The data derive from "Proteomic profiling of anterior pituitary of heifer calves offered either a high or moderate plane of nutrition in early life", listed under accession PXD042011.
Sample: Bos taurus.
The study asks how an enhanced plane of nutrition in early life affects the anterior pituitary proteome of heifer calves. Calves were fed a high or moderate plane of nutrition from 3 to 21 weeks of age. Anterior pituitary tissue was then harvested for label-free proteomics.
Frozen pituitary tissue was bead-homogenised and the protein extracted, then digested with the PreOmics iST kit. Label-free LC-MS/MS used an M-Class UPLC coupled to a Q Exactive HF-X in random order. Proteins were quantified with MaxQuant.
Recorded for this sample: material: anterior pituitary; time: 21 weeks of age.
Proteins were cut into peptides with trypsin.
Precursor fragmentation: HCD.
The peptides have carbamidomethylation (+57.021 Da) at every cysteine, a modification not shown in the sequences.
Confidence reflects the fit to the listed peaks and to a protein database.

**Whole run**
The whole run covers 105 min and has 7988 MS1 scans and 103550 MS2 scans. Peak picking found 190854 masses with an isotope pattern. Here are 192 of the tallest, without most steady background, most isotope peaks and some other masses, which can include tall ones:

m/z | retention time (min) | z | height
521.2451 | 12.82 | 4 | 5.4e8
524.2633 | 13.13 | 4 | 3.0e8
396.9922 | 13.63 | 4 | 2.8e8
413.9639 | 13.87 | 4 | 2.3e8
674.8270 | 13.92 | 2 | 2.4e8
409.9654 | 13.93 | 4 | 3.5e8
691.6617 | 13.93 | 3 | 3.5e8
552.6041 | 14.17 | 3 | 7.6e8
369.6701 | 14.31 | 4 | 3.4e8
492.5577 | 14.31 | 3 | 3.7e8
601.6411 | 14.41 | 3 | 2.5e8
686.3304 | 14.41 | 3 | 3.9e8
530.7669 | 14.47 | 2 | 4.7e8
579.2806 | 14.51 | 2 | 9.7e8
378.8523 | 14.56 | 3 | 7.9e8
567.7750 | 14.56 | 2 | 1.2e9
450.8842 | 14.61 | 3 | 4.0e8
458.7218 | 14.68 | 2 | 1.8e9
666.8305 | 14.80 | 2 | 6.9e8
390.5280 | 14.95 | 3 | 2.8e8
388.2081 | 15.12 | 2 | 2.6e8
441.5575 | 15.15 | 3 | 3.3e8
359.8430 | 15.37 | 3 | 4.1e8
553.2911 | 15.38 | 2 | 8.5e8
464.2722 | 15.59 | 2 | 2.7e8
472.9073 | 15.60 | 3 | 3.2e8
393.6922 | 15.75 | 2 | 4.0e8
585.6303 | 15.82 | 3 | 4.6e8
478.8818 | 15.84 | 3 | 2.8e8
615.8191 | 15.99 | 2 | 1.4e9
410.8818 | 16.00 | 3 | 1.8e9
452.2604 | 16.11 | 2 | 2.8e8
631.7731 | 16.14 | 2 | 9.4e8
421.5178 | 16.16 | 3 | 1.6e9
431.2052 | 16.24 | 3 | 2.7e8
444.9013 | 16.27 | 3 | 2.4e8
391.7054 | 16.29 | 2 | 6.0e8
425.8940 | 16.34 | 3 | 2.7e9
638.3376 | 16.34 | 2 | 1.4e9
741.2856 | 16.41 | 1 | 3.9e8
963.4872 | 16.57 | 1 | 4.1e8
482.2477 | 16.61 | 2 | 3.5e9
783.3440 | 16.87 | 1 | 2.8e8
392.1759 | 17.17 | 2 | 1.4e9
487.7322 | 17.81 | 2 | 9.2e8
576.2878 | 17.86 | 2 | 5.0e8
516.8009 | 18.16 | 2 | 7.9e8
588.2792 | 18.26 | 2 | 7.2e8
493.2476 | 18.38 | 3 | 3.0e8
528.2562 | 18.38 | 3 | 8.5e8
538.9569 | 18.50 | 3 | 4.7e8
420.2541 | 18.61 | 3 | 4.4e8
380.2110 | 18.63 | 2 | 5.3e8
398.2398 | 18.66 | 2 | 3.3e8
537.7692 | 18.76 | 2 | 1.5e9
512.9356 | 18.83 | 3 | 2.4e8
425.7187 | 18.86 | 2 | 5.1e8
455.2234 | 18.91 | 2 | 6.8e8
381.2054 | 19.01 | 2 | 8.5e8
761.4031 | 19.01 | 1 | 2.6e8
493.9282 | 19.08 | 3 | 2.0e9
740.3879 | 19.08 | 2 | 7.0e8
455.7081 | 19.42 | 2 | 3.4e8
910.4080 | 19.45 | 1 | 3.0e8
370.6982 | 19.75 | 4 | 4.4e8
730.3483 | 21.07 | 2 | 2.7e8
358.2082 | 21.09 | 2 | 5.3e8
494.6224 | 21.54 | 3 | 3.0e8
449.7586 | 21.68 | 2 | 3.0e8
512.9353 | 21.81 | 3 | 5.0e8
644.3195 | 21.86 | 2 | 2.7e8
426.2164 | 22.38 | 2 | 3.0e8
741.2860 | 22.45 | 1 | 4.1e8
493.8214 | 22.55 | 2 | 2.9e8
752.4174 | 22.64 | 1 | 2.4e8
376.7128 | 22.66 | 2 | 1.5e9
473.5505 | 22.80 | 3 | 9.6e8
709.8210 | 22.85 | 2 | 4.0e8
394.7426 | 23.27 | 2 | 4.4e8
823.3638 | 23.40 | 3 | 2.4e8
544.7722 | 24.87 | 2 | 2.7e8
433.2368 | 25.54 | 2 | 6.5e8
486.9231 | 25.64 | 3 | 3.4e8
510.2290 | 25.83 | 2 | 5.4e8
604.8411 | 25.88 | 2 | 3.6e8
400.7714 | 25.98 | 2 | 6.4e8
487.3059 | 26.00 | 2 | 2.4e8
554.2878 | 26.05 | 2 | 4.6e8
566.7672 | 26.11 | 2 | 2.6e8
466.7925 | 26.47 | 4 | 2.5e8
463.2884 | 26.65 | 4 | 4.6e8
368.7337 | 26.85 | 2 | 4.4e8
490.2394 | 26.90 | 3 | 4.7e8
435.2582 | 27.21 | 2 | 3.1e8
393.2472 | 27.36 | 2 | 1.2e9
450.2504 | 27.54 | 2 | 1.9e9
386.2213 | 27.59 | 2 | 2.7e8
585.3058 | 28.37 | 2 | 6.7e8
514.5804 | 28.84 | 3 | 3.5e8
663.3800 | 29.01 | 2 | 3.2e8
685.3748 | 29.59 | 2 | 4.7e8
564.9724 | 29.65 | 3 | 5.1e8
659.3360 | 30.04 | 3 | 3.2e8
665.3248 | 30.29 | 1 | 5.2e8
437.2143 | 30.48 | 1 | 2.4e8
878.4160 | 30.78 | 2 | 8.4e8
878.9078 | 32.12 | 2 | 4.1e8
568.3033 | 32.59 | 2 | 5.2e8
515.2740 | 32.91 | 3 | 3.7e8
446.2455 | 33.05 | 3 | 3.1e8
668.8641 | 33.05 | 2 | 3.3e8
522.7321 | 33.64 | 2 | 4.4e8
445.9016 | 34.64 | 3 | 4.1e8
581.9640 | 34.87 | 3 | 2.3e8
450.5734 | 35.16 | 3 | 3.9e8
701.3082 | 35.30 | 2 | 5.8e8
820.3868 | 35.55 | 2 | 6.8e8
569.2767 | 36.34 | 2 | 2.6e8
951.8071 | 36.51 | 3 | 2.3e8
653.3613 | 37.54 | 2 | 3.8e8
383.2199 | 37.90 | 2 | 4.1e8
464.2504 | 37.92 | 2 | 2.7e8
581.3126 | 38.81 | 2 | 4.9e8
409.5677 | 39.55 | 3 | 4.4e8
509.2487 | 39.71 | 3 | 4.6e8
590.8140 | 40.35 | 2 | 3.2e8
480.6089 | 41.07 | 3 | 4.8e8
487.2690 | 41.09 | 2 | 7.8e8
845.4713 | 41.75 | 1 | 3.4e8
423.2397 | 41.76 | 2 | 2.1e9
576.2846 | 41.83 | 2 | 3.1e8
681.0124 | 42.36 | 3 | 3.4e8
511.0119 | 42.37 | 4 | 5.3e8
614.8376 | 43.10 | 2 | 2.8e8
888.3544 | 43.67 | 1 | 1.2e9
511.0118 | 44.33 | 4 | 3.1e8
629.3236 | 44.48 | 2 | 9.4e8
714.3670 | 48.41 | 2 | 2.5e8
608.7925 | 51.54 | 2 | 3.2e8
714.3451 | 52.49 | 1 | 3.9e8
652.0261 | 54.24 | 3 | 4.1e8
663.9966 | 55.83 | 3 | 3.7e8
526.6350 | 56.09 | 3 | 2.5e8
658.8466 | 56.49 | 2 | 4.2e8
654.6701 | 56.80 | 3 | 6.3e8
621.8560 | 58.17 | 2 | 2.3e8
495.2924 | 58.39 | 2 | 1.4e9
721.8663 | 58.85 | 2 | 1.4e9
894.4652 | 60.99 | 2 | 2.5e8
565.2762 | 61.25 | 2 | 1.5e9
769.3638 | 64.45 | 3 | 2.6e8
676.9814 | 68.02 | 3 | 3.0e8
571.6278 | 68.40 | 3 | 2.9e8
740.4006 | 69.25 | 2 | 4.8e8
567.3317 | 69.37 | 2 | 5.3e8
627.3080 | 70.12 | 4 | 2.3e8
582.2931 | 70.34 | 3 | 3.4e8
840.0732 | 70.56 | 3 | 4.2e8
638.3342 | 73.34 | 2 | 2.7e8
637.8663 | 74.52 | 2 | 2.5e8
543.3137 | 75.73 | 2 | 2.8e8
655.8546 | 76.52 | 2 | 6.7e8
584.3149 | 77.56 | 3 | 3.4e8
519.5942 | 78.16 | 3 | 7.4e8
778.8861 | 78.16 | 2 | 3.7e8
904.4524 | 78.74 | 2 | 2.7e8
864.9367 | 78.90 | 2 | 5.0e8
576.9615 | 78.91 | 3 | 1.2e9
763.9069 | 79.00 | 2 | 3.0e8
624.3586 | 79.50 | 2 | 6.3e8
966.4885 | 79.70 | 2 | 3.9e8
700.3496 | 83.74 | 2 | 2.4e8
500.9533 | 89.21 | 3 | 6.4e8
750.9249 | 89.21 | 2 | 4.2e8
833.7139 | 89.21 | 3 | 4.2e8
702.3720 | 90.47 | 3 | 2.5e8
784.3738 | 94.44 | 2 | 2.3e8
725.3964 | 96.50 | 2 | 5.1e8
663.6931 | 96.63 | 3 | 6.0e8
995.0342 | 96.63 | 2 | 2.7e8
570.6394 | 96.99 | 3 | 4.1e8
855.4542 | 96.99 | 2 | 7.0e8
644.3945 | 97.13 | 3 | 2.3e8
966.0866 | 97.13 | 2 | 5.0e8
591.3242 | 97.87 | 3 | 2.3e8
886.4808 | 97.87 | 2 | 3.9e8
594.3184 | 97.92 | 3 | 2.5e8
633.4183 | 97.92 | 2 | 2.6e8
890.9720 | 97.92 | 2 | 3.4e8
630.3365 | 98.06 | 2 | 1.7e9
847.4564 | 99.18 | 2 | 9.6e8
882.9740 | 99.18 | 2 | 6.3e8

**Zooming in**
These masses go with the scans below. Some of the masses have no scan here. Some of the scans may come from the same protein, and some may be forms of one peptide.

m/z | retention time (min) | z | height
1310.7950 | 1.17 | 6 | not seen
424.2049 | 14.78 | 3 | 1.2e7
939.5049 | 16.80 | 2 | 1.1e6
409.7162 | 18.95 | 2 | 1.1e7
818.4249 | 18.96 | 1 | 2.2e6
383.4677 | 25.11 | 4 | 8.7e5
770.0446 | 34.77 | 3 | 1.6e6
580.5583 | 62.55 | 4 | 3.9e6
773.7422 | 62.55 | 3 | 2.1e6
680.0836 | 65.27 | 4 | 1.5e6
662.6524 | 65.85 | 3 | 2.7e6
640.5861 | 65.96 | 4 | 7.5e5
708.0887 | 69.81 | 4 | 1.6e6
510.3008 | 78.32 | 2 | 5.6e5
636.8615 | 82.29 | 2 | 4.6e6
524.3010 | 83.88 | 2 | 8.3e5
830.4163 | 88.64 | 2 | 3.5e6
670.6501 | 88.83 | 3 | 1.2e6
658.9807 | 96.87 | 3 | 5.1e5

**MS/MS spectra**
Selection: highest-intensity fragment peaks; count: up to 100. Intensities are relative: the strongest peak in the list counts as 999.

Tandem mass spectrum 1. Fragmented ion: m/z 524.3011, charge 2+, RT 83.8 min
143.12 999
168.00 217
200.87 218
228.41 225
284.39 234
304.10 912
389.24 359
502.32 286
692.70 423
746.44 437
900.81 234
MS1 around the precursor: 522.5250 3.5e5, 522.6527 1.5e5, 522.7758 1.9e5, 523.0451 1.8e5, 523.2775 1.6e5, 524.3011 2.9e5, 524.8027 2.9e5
Candidates:
  GLMMLILEK (85%)
  anything else (15%)
Protein: RAD50-interacting protein 1 (RINT1, Q08DT8)
Peak annotations: 389.24 y(3) +LEK | 502.32 y(4) +I | 746.44 y(6) +ML | 143.12 a(2)

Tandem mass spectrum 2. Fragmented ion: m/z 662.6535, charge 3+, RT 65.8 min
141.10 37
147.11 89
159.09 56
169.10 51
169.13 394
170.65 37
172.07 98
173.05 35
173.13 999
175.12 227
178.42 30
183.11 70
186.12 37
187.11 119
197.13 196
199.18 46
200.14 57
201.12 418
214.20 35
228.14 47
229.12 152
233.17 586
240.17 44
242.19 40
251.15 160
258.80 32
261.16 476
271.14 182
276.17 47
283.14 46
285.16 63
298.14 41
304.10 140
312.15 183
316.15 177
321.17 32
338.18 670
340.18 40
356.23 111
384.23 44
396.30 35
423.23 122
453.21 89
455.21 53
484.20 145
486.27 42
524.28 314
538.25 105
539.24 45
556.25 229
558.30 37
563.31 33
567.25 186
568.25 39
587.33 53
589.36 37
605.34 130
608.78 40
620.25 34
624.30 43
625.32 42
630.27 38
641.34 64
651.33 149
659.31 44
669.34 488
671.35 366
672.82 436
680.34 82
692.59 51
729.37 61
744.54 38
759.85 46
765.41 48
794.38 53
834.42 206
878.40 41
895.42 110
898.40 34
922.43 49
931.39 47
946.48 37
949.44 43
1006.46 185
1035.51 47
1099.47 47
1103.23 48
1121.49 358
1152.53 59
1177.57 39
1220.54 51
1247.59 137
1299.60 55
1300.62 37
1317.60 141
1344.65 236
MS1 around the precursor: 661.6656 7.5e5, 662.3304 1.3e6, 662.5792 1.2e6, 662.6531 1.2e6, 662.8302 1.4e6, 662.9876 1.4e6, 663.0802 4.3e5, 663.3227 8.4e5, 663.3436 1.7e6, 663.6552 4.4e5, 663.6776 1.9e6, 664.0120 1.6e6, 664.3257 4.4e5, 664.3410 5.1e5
Candidates:
  IHGM[Oxidation]TIPVDGDYFTFTR (99%)
Protein: Aldehyde dehydrogenase 1 family member A2 (ALDH1A2, G3X6U1)
Peak annotations: 175.12 y(1) +R | 276.17 y(2) +T | 423.23 y(3) +F | 524.28 y(4) +T | 671.35 y(5) +F | 834.42 y(6) +Y | 949.44 y(7) +D | 1006.46 y(8) +G | 1121.49 y(9) +D | 1220.54 y(10) +V | 1317.60 y(11) +P | 659.31 y(11)^2 | 251.15 b(2) +IH | 455.21 b(4) +GM[Oxidation] | 556.25 b(5) +T | 669.34 b(6) +I | 1152.53 b(11) | 1299.60 y(11)-H2O | 538.25 b(5)-H2O | 605.34 b(6)-CH4SO | 651.33 b(6)-H2O | 641.34 a(6) | 312.15 int(PVD) | 484.20 int(PVDGD)
Likely interfering peptide: LFVGNLPPDITEEEMRK, charge 3, m/z 663.34; its peaks: 147.11 y(1) | 261.16 b(2) | 922.43 y(7) | 1035.51 y(8) | 1247.59 y(10) | 1344.65 y(11)

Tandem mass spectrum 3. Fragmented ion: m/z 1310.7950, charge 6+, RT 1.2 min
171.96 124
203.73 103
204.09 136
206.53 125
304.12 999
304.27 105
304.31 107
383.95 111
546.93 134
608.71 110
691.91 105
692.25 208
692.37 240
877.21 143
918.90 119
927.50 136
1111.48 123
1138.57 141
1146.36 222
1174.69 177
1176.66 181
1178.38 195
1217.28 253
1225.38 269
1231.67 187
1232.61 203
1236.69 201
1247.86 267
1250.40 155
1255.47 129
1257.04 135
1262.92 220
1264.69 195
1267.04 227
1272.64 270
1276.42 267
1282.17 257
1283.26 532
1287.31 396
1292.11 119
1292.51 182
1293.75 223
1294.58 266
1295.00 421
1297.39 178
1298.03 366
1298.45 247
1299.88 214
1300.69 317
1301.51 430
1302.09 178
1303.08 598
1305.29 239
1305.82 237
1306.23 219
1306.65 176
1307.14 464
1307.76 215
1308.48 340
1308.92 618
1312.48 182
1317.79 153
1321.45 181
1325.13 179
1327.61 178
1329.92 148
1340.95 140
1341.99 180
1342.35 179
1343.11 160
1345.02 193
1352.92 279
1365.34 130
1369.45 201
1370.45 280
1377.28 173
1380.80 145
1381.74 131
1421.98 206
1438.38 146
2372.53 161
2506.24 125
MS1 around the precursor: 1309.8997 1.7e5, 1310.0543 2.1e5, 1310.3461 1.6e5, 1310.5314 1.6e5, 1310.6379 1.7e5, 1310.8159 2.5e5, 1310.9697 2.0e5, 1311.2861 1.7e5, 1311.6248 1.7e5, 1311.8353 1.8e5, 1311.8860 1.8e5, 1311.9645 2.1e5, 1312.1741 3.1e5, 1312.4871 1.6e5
Candidates: unassigned

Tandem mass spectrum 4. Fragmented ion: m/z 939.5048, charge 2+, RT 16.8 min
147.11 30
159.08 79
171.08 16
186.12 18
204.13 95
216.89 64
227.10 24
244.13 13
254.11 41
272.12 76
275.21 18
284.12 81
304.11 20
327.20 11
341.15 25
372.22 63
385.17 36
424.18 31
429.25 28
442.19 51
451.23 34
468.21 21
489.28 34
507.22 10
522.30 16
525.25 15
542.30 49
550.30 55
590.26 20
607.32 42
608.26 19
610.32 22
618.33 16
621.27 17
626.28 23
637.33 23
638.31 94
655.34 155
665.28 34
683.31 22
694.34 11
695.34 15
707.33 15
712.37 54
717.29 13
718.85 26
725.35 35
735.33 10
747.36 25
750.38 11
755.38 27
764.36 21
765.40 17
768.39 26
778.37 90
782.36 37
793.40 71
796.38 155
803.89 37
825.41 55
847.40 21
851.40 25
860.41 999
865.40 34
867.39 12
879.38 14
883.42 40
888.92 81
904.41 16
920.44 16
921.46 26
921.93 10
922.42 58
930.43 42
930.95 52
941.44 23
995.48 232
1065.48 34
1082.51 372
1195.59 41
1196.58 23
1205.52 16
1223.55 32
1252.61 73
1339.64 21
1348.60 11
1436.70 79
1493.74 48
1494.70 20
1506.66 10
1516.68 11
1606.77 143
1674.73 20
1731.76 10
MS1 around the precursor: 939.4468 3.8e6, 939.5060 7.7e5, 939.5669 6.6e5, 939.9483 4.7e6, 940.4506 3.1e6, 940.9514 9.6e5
Candidates: unidentified

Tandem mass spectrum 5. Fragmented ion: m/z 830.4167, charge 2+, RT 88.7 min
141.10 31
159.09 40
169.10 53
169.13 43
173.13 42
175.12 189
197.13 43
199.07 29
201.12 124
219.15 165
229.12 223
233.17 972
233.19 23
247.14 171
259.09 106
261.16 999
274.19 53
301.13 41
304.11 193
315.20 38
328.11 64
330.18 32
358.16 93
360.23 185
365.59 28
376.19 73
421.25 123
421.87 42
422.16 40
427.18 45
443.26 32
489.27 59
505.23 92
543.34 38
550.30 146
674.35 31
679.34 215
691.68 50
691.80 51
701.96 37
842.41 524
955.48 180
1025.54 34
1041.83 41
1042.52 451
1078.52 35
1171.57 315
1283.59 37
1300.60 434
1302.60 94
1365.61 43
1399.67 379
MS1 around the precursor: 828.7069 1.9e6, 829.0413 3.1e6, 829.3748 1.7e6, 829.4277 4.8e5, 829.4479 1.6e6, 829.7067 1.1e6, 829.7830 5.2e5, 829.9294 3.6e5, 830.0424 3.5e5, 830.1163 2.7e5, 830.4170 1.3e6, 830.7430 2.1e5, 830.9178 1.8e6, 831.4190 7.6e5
Candidates:
  IFVEESIYEEFVR (99%)
Protein: Aldehyde dehydrogenase 1 family member A2 (ALDH1A2, G3X6U1)
Peak annotations: 175.12 y(1) +R | 274.19 y(2) +V | 421.25 y(3) +F | 550.30 y(4) +E | 679.34 y(5) +E | 842.41 y(6) +Y | 955.48 y(7) +I | 1042.52 y(8) +S | 1171.57 y(9) +E | 1300.60 y(10) +E | 1399.67 y(11) +V | 261.16 b(2) +IF | 360.23 b(3) +V | 489.27 b(4) +E | 1283.59 y(10)-NH3 | 233.17 a(2) | 173.13 int(SI-CO) | 201.12 int(SI) | 219.15 int(FV-CO) | 229.12 int(VE) | 247.14 int(FV) | 259.09 int(EE) | 358.16 int(VEE) | 376.19 int(FVE) | 422.16 int(YEE) | 505.23 int(FVEE)

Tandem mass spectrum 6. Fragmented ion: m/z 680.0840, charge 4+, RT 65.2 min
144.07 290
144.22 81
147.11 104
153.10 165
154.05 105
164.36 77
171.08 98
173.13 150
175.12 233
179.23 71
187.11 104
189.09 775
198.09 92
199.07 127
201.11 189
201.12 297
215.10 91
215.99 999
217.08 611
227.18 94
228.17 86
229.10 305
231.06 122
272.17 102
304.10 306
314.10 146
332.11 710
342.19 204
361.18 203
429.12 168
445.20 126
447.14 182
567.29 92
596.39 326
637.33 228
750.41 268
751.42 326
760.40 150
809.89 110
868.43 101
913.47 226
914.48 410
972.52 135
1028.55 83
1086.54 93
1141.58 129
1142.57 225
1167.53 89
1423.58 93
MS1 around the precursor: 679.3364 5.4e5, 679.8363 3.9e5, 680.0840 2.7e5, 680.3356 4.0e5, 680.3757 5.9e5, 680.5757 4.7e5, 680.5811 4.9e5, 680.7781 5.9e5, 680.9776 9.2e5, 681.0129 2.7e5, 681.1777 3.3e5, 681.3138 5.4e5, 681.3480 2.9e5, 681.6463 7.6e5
Candidates:
  DTDDVPMILVGNKCDLEDERVVGK (90%)
Protein: Ras-related protein Rap-1b (RAP1B, P61223)
Peak annotations: 147.11 y(1) +K | 809.89 y(14)^2 | 972.52 y(17)^2 +ILV | 1086.54 y(19)^2 +PM | 217.08 b(2) +DT | 332.11 b(3) +D | 447.14 b(4) +D | 187.11 y(2)-NH3 | 913.47 y(8)-H2O | 1141.58 y(10)-H2O | 1142.57 y(10)-NH3 | 199.07 b(2)-H2O | 314.10 b(3)-H2O | 429.12 b(4)-H2O | 189.09 a(2) | 342.19 int(PMI)

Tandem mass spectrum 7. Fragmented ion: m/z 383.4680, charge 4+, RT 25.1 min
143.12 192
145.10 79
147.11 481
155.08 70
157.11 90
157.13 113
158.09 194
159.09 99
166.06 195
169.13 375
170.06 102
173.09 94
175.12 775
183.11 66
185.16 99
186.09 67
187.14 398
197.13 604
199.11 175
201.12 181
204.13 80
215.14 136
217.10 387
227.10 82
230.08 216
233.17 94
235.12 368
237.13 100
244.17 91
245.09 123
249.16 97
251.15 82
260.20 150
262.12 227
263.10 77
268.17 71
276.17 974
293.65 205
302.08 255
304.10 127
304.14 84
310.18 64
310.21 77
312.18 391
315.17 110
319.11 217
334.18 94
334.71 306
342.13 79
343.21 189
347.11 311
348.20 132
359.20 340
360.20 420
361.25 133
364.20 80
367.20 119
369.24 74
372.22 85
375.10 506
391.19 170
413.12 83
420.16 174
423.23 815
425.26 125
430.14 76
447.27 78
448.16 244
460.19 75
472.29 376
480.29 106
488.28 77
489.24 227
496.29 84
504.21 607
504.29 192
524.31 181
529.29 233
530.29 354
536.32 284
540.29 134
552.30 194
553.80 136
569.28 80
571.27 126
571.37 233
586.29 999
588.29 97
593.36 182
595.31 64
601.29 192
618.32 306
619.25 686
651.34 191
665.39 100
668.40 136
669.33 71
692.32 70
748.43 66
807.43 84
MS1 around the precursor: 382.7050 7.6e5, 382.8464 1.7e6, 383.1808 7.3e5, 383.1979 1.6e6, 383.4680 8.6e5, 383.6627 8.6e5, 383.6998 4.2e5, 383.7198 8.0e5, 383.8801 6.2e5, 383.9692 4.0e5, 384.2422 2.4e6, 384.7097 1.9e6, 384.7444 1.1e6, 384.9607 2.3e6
Candidates:
  RRPELIPEDLHR (90%)
Protein: Rho guanine nucleotide exchange factor 12 (ARHGEF12, A0A3Q1MN47)
Peak annotations: 175.12 y(1) +R | 312.18 y(2) +H | 425.26 y(3) +L | 540.29 y(4) +D | 669.33 y(5) +E | 157.11 b(2)^2 +RR | 496.29 b(8)^2 | 553.80 b(9)^2 +D | 158.09 y(1)-NH3

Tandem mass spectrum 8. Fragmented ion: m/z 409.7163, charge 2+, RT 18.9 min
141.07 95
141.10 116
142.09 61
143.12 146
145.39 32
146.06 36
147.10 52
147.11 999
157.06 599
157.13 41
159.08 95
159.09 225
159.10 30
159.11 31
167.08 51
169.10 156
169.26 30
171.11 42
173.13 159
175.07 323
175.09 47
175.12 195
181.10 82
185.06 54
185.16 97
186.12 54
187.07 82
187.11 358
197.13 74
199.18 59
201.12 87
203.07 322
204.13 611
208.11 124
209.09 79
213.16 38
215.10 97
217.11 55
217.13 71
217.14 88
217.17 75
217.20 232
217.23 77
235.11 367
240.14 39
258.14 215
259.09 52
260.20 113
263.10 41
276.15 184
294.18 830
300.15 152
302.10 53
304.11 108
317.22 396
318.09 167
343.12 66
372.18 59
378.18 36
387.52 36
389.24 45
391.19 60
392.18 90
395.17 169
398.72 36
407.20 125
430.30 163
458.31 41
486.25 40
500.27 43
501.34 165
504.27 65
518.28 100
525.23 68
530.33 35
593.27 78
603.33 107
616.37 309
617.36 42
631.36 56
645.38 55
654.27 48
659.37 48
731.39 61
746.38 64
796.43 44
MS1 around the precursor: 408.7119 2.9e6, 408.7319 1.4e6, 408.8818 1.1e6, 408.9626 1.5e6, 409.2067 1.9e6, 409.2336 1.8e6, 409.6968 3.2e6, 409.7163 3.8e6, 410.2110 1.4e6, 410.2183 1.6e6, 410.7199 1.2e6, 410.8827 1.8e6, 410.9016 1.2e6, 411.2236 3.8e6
Candidates:
  SDDLAGLK (95%)
Protein: Zinc finger protein 474 (ZNF474, A6QQM4)
Peak annotations: 147.11 y(1) +K | 260.20 y(2) +L | 317.22 y(3) +G | 501.34 y(5) +LA | 616.37 y(6) +D | 731.39 y(7) +D | 203.07 b(2) +SD | 318.09 b(3) +D | 185.06 b(2)-H2O | 175.07 a(2) | 300.15 int(DLA)

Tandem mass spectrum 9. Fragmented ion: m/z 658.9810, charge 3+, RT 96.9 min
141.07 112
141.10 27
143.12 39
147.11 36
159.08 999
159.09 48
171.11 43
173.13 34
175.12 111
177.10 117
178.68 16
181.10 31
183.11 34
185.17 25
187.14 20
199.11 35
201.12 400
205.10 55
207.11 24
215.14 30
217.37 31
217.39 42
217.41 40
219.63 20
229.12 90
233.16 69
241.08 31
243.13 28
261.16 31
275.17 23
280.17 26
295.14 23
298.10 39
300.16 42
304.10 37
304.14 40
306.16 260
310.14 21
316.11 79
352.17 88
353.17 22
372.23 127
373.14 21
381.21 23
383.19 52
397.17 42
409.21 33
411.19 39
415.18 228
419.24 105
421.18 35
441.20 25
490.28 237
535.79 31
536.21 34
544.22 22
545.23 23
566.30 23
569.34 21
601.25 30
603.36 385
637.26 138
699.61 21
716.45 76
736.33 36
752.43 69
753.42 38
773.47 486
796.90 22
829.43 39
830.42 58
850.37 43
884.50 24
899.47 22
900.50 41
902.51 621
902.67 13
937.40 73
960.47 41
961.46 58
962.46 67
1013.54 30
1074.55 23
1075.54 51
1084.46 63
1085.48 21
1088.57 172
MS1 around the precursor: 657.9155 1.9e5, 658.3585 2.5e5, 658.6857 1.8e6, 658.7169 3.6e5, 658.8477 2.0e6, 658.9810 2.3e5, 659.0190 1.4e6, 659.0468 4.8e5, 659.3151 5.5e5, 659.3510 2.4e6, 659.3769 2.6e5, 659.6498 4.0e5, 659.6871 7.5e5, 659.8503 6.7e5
Candidates:
  GFFIEPTVFSNVTDDMR (90%)
Protein: Aldehyde dehydrogenase 1 family member A2 (ALDH1A2, G3X6U1)
Peak annotations: 175.12 y(1) +R | 306.16 y(2) +M | 421.18 y(3) +D | 536.21 y(4) +D | 637.26 y(5) +T | 736.33 y(6) +V | 850.37 y(7) +N | 937.40 y(8) +S | 205.10 b(2) +GF | 352.17 b(3) +F | 177.10 a(2)

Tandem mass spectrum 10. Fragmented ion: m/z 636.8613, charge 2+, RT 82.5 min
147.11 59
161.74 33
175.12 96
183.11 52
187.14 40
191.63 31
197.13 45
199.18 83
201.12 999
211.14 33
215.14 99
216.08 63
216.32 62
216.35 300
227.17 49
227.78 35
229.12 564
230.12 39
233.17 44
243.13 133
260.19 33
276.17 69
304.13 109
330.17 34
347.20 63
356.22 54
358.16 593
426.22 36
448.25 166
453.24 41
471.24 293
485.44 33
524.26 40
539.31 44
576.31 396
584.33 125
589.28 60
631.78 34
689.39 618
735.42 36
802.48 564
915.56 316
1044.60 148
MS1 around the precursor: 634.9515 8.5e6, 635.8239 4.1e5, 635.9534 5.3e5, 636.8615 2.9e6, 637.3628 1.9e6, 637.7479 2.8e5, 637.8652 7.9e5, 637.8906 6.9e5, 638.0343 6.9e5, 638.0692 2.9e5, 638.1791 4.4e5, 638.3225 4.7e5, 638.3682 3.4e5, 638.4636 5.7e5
Candidates:
  DLELLIQTATR (99%)
Protein: Nucleobindin-1 (NUCB1, Q0P569)
Peak annotations: 175.12 y(1) +R | 276.17 y(2) +T | 347.20 y(3) +A | 448.25 y(4) +T | 576.31 y(5) +Q | 689.39 y(6) +I | 802.48 y(7) +L | 915.56 y(8) +L | 1044.60 y(9) +E | 229.12 b(2) +DL | 358.16 b(3) +E | 471.24 b(4) +L | 584.33 b(5) +L | 201.12 a(2) | 199.18 int(LL-CO) | 215.14 int(LE-CO) | 227.17 int(LL) | 243.13 int(LE) | 356.22 int(LEL)

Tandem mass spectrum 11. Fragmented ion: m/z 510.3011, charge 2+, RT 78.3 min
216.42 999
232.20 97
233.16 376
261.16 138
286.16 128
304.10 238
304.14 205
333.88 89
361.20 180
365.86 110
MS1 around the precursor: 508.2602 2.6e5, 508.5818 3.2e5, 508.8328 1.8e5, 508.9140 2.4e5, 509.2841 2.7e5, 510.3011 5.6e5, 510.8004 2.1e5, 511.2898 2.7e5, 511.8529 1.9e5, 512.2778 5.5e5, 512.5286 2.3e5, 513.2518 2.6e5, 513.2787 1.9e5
Candidates:
  LFVWIVDK (35%)
  anything else (65%)
Protein: Unconventional myosin-VIIa (MYO7A, A0A3Q1LG56), if the peptide is right
Peak annotations: 361.20 y(3) +VDK | 261.16 b(2) +LF | 233.16 a(2)

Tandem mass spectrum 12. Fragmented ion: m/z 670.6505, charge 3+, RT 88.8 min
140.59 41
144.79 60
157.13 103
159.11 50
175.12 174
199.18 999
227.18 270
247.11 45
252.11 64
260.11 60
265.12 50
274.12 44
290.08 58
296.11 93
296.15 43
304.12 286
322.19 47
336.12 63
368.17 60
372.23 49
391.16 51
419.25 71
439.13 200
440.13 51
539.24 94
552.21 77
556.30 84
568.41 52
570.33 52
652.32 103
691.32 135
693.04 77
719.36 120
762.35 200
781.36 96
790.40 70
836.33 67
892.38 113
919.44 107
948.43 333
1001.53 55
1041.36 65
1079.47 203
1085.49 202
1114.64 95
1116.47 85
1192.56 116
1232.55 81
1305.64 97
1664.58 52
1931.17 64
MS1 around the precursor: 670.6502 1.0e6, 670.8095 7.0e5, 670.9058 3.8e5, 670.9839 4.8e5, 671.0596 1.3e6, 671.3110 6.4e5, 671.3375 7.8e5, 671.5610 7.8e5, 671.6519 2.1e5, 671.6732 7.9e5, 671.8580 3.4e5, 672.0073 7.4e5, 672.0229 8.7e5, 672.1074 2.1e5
Candidates:
  LICYDLFHWACLNER (99%)
Protein: Zinc finger protein-like 1 (ZFPL1, Q2YDD3)
Peak annotations: 175.12 y(1) +R | 691.32 y(5) | 762.35 y(6) +A | 948.43 y(7) +W | 1085.49 y(8) +H | 1232.55 y(9) +F | 892.38 y(13)^2 | 227.18 b(2) +LI | 199.18 a(2) | 274.12 int(IC) | 439.13 int(CYD) | 552.21 int(ICYD)
Likely interfering peptide: MVHNGIEYGDMQLICEAYHLMR, charge 4, m/z 670.81; its peaks: 368.17 b(3) | 539.24 b(5) | 556.30 y(4) | 652.32 b(6) | 719.36 y(5) | 790.40 y(6) | 919.44 y(7) | 1079.47 y(8) | 1116.47 b(10) | 1192.56 y(9) | 1305.64 y(10)

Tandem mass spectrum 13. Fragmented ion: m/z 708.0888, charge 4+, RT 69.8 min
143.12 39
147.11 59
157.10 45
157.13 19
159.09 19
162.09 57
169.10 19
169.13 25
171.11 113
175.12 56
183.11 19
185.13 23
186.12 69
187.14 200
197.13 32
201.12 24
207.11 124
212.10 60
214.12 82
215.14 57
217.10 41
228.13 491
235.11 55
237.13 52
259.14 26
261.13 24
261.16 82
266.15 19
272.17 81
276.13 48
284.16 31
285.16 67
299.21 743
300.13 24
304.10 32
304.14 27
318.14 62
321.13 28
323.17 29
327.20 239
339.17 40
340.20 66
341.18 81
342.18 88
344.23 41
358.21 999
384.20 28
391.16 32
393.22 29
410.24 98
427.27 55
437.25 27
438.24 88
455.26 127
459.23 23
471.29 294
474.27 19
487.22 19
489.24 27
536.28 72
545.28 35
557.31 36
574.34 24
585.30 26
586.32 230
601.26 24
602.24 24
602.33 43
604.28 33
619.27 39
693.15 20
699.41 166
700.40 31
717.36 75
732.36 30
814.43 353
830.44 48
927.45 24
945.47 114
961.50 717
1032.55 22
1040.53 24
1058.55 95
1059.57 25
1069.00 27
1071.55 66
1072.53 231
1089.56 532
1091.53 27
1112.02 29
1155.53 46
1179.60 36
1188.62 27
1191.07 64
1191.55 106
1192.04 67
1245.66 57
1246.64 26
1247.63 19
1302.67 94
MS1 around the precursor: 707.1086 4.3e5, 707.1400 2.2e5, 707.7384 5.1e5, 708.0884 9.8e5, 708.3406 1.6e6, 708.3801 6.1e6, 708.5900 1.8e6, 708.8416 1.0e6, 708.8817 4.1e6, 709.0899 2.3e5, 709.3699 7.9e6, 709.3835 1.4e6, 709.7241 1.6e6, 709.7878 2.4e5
Candidates: unassigned
Some peaks fit a peptide that may have been co-isolated: LGGVQFDIDLPNK, charge 2, m/z 708.38; its peaks: 147.11 y(1) | 171.11 b(2) | 228.13 b(3) | 261.16 y(2) | 327.20 b(4) | 358.21 y(3) | 455.26 b(5) | 471.29 y(4) | 586.32 y(5) | 602.33 b(6) | 699.41 y(6) | 717.36 b(7) | 814.43 y(7) | 830.44 b(8) | 945.47 b(9) | 961.50 y(8) | 1058.55 b(10) | 1089.56 y(9) | 1188.62 y(10) | 1302.67 y(12)

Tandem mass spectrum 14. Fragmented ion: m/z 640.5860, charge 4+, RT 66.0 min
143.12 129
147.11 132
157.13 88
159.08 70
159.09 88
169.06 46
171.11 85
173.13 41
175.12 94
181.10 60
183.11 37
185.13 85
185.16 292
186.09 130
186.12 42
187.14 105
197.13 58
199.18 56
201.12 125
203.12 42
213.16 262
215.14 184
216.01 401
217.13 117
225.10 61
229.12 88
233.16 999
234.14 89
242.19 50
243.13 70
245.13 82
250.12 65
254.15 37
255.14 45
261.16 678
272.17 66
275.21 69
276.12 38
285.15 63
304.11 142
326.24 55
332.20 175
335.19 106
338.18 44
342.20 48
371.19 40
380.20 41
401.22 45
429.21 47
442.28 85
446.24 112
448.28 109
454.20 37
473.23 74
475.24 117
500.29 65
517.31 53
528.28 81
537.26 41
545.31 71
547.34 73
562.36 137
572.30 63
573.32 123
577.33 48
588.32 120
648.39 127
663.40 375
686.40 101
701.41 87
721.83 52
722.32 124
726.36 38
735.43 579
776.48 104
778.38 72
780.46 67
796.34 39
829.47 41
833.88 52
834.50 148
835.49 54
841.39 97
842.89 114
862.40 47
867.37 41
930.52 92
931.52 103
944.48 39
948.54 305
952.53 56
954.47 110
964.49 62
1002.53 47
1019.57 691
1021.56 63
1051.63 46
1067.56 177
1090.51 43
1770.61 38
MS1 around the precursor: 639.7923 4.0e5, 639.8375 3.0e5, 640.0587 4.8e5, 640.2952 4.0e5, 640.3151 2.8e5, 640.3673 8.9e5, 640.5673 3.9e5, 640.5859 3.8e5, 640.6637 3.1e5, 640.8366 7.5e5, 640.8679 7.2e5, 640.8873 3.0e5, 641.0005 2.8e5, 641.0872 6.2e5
Candidates:
  EIHQDWANREYIEVITSSIKK (90%)
Protein: Protein BRICK1 (BRK1, A8YXX8)
Peak annotations: 147.11 y(1) +K | 275.21 y(2) +K | 562.36 y(5) +SSI | 663.40 y(6) +T | 776.48 y(7) +I | 243.13 b(2) +EI | 380.20 b(3) +H | 721.83 b(11)^2 | 842.89 b(13)^2 +IE | 862.40 b(7)-H2O | 833.88 b(13)-H2O^2 | 215.14 a(2) | 159.09 immonium W

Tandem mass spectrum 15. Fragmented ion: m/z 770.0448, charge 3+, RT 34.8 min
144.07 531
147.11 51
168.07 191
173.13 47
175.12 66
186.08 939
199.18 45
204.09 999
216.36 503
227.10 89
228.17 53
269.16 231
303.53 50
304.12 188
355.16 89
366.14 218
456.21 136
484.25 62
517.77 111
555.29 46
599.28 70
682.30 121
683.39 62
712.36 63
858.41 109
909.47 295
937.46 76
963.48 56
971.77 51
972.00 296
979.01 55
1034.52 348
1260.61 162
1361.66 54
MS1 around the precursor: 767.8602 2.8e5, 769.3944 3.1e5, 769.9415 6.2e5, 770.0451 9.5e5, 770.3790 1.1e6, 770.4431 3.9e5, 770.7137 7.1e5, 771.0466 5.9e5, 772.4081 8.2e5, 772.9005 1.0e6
Candidates:
  KVPEQTPEPPQLDSQHL plus O-linked sugar of composition HexNAc1Hex1 (+365.132 Da), site not determined (90%)
Protein: Nucleobindin-1 (NUCB1, Q0P569)
Peak annotations: 269.16 y(2) +HL | 484.25 y(4) +SQ | 599.28 y(5) +D | 712.36 y(6) +L | 937.46 y(8) +PQ | 1034.52 y(9) +P | 517.77 y(9)^2 | 1260.61 y(11) +PE | 1361.66 y(12) +T | 858.41 y(15)^2 +PEQ | 228.17 b(2) +KV | 909.47 b(8) | 144.07 oxonium HexNAc fragment | 168.07 oxonium HexNAc-2H2O | 186.08 oxonium HexNAc-H2O | 204.09 oxonium HexNAc | 366.14 oxonium HexHexNAc | 972.00 Y0^2 | 227.10 int(PE) | 355.16 int(PEQ) | 456.21 int(PEQT) | 682.30 int(PEQTPE)

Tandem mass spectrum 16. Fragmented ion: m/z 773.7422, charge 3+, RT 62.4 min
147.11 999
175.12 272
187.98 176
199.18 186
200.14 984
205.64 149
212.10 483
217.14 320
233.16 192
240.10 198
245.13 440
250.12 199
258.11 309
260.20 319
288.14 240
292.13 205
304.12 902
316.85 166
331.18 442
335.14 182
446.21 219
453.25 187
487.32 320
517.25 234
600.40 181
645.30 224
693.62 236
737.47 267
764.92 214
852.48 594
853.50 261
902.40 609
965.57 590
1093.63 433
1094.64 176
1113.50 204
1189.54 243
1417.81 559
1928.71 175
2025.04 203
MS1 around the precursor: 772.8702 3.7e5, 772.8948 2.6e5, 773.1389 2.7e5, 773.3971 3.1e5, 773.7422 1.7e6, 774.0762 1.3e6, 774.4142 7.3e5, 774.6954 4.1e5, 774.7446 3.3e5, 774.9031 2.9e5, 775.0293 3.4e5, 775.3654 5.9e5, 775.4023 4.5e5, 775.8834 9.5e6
Candidates:
  AKMDAQQEPNIQLDHLNLLK (99%)
Protein: Nucleobindin-1 (NUCB1, Q0P569)
Peak annotations: 147.11 y(1) +K | 260.20 y(2) +L | 487.32 y(4) +NL | 600.40 y(5) +L | 737.47 y(6) +H | 852.48 y(7) +D | 965.57 y(8) +L | 1093.63 y(9) +Q | 1417.81 y(12) +PNI | 200.14 b(2) +AK | 331.18 b(3) +M | 446.21 b(4) +D | 517.25 b(5) +A | 645.30 b(6) +Q | 902.40 b(8) +QE | 1113.50 b(10) +PN | 764.92 y(13)-H2O^2 | 250.12 b(5)-H2O^2 | 212.10 int(PN) | 240.10 int(QE-H2O) | 258.11 int(QE)

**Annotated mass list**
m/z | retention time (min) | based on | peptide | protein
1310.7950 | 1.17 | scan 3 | unknown | -
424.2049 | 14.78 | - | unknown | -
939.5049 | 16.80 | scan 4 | unknown | -
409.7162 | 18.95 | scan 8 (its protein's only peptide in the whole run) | SDDLAGLK | ZNF474 (rests on one peptide)
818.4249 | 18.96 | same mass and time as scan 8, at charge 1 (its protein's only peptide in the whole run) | SDDLAGLK | ZNF474 (rests on one peptide)
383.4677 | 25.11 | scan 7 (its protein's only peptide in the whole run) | RRPELIPEDLHR | ARHGEF12 (rests on one peptide)
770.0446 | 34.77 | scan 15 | KVPEQTPEPPQLDSQHL plus O-linked sugar of composition HexNAc1Hex1 (+365.132 Da), site not determined | NUCB1
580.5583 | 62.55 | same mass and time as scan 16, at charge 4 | AKMDAQQEPNIQLDHLNLLK | NUCB1
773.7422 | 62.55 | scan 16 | AKMDAQQEPNIQLDHLNLLK | NUCB1
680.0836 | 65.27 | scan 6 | DTDDVPMILVGNKCDLEDERVVGK | RAP1B
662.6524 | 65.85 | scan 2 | IHGM[Oxidation]TIPVDGDYFTFTR | ALDH1A2
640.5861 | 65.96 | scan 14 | EIHQDWANREYIEVITSSIKK | BRK1
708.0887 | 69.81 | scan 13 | unknown | -
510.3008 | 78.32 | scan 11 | LFVWIVDK (only a guess) | MYO7A, if the peptide is right
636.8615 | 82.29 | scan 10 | DLELLIQTATR | NUCB1
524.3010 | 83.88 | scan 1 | GLMMLILEK | RINT1
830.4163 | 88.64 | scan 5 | IFVEESIYEEFVR | ALDH1A2
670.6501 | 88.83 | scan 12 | LICYDLFHWACLNER | ZFPL1
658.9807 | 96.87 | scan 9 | GFFIEPTVFSNVTDDMR | ALDH1A2

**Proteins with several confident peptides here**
- Scans 2, 5 and 9: 3 peptides of Aldehyde dehydrogenase 1 family member A2 (ALDH1A2, G3X6U1). These scans cover residues 157-173, 326-338 and 396-412 of its 518 residues.
- Scans 10, 15 and 16: 3 peptides of Nucleobindin-1 (NUCB1, Q0P569). These scans cover residues 114-133, 150-160 and 458-474 of its 474 residues.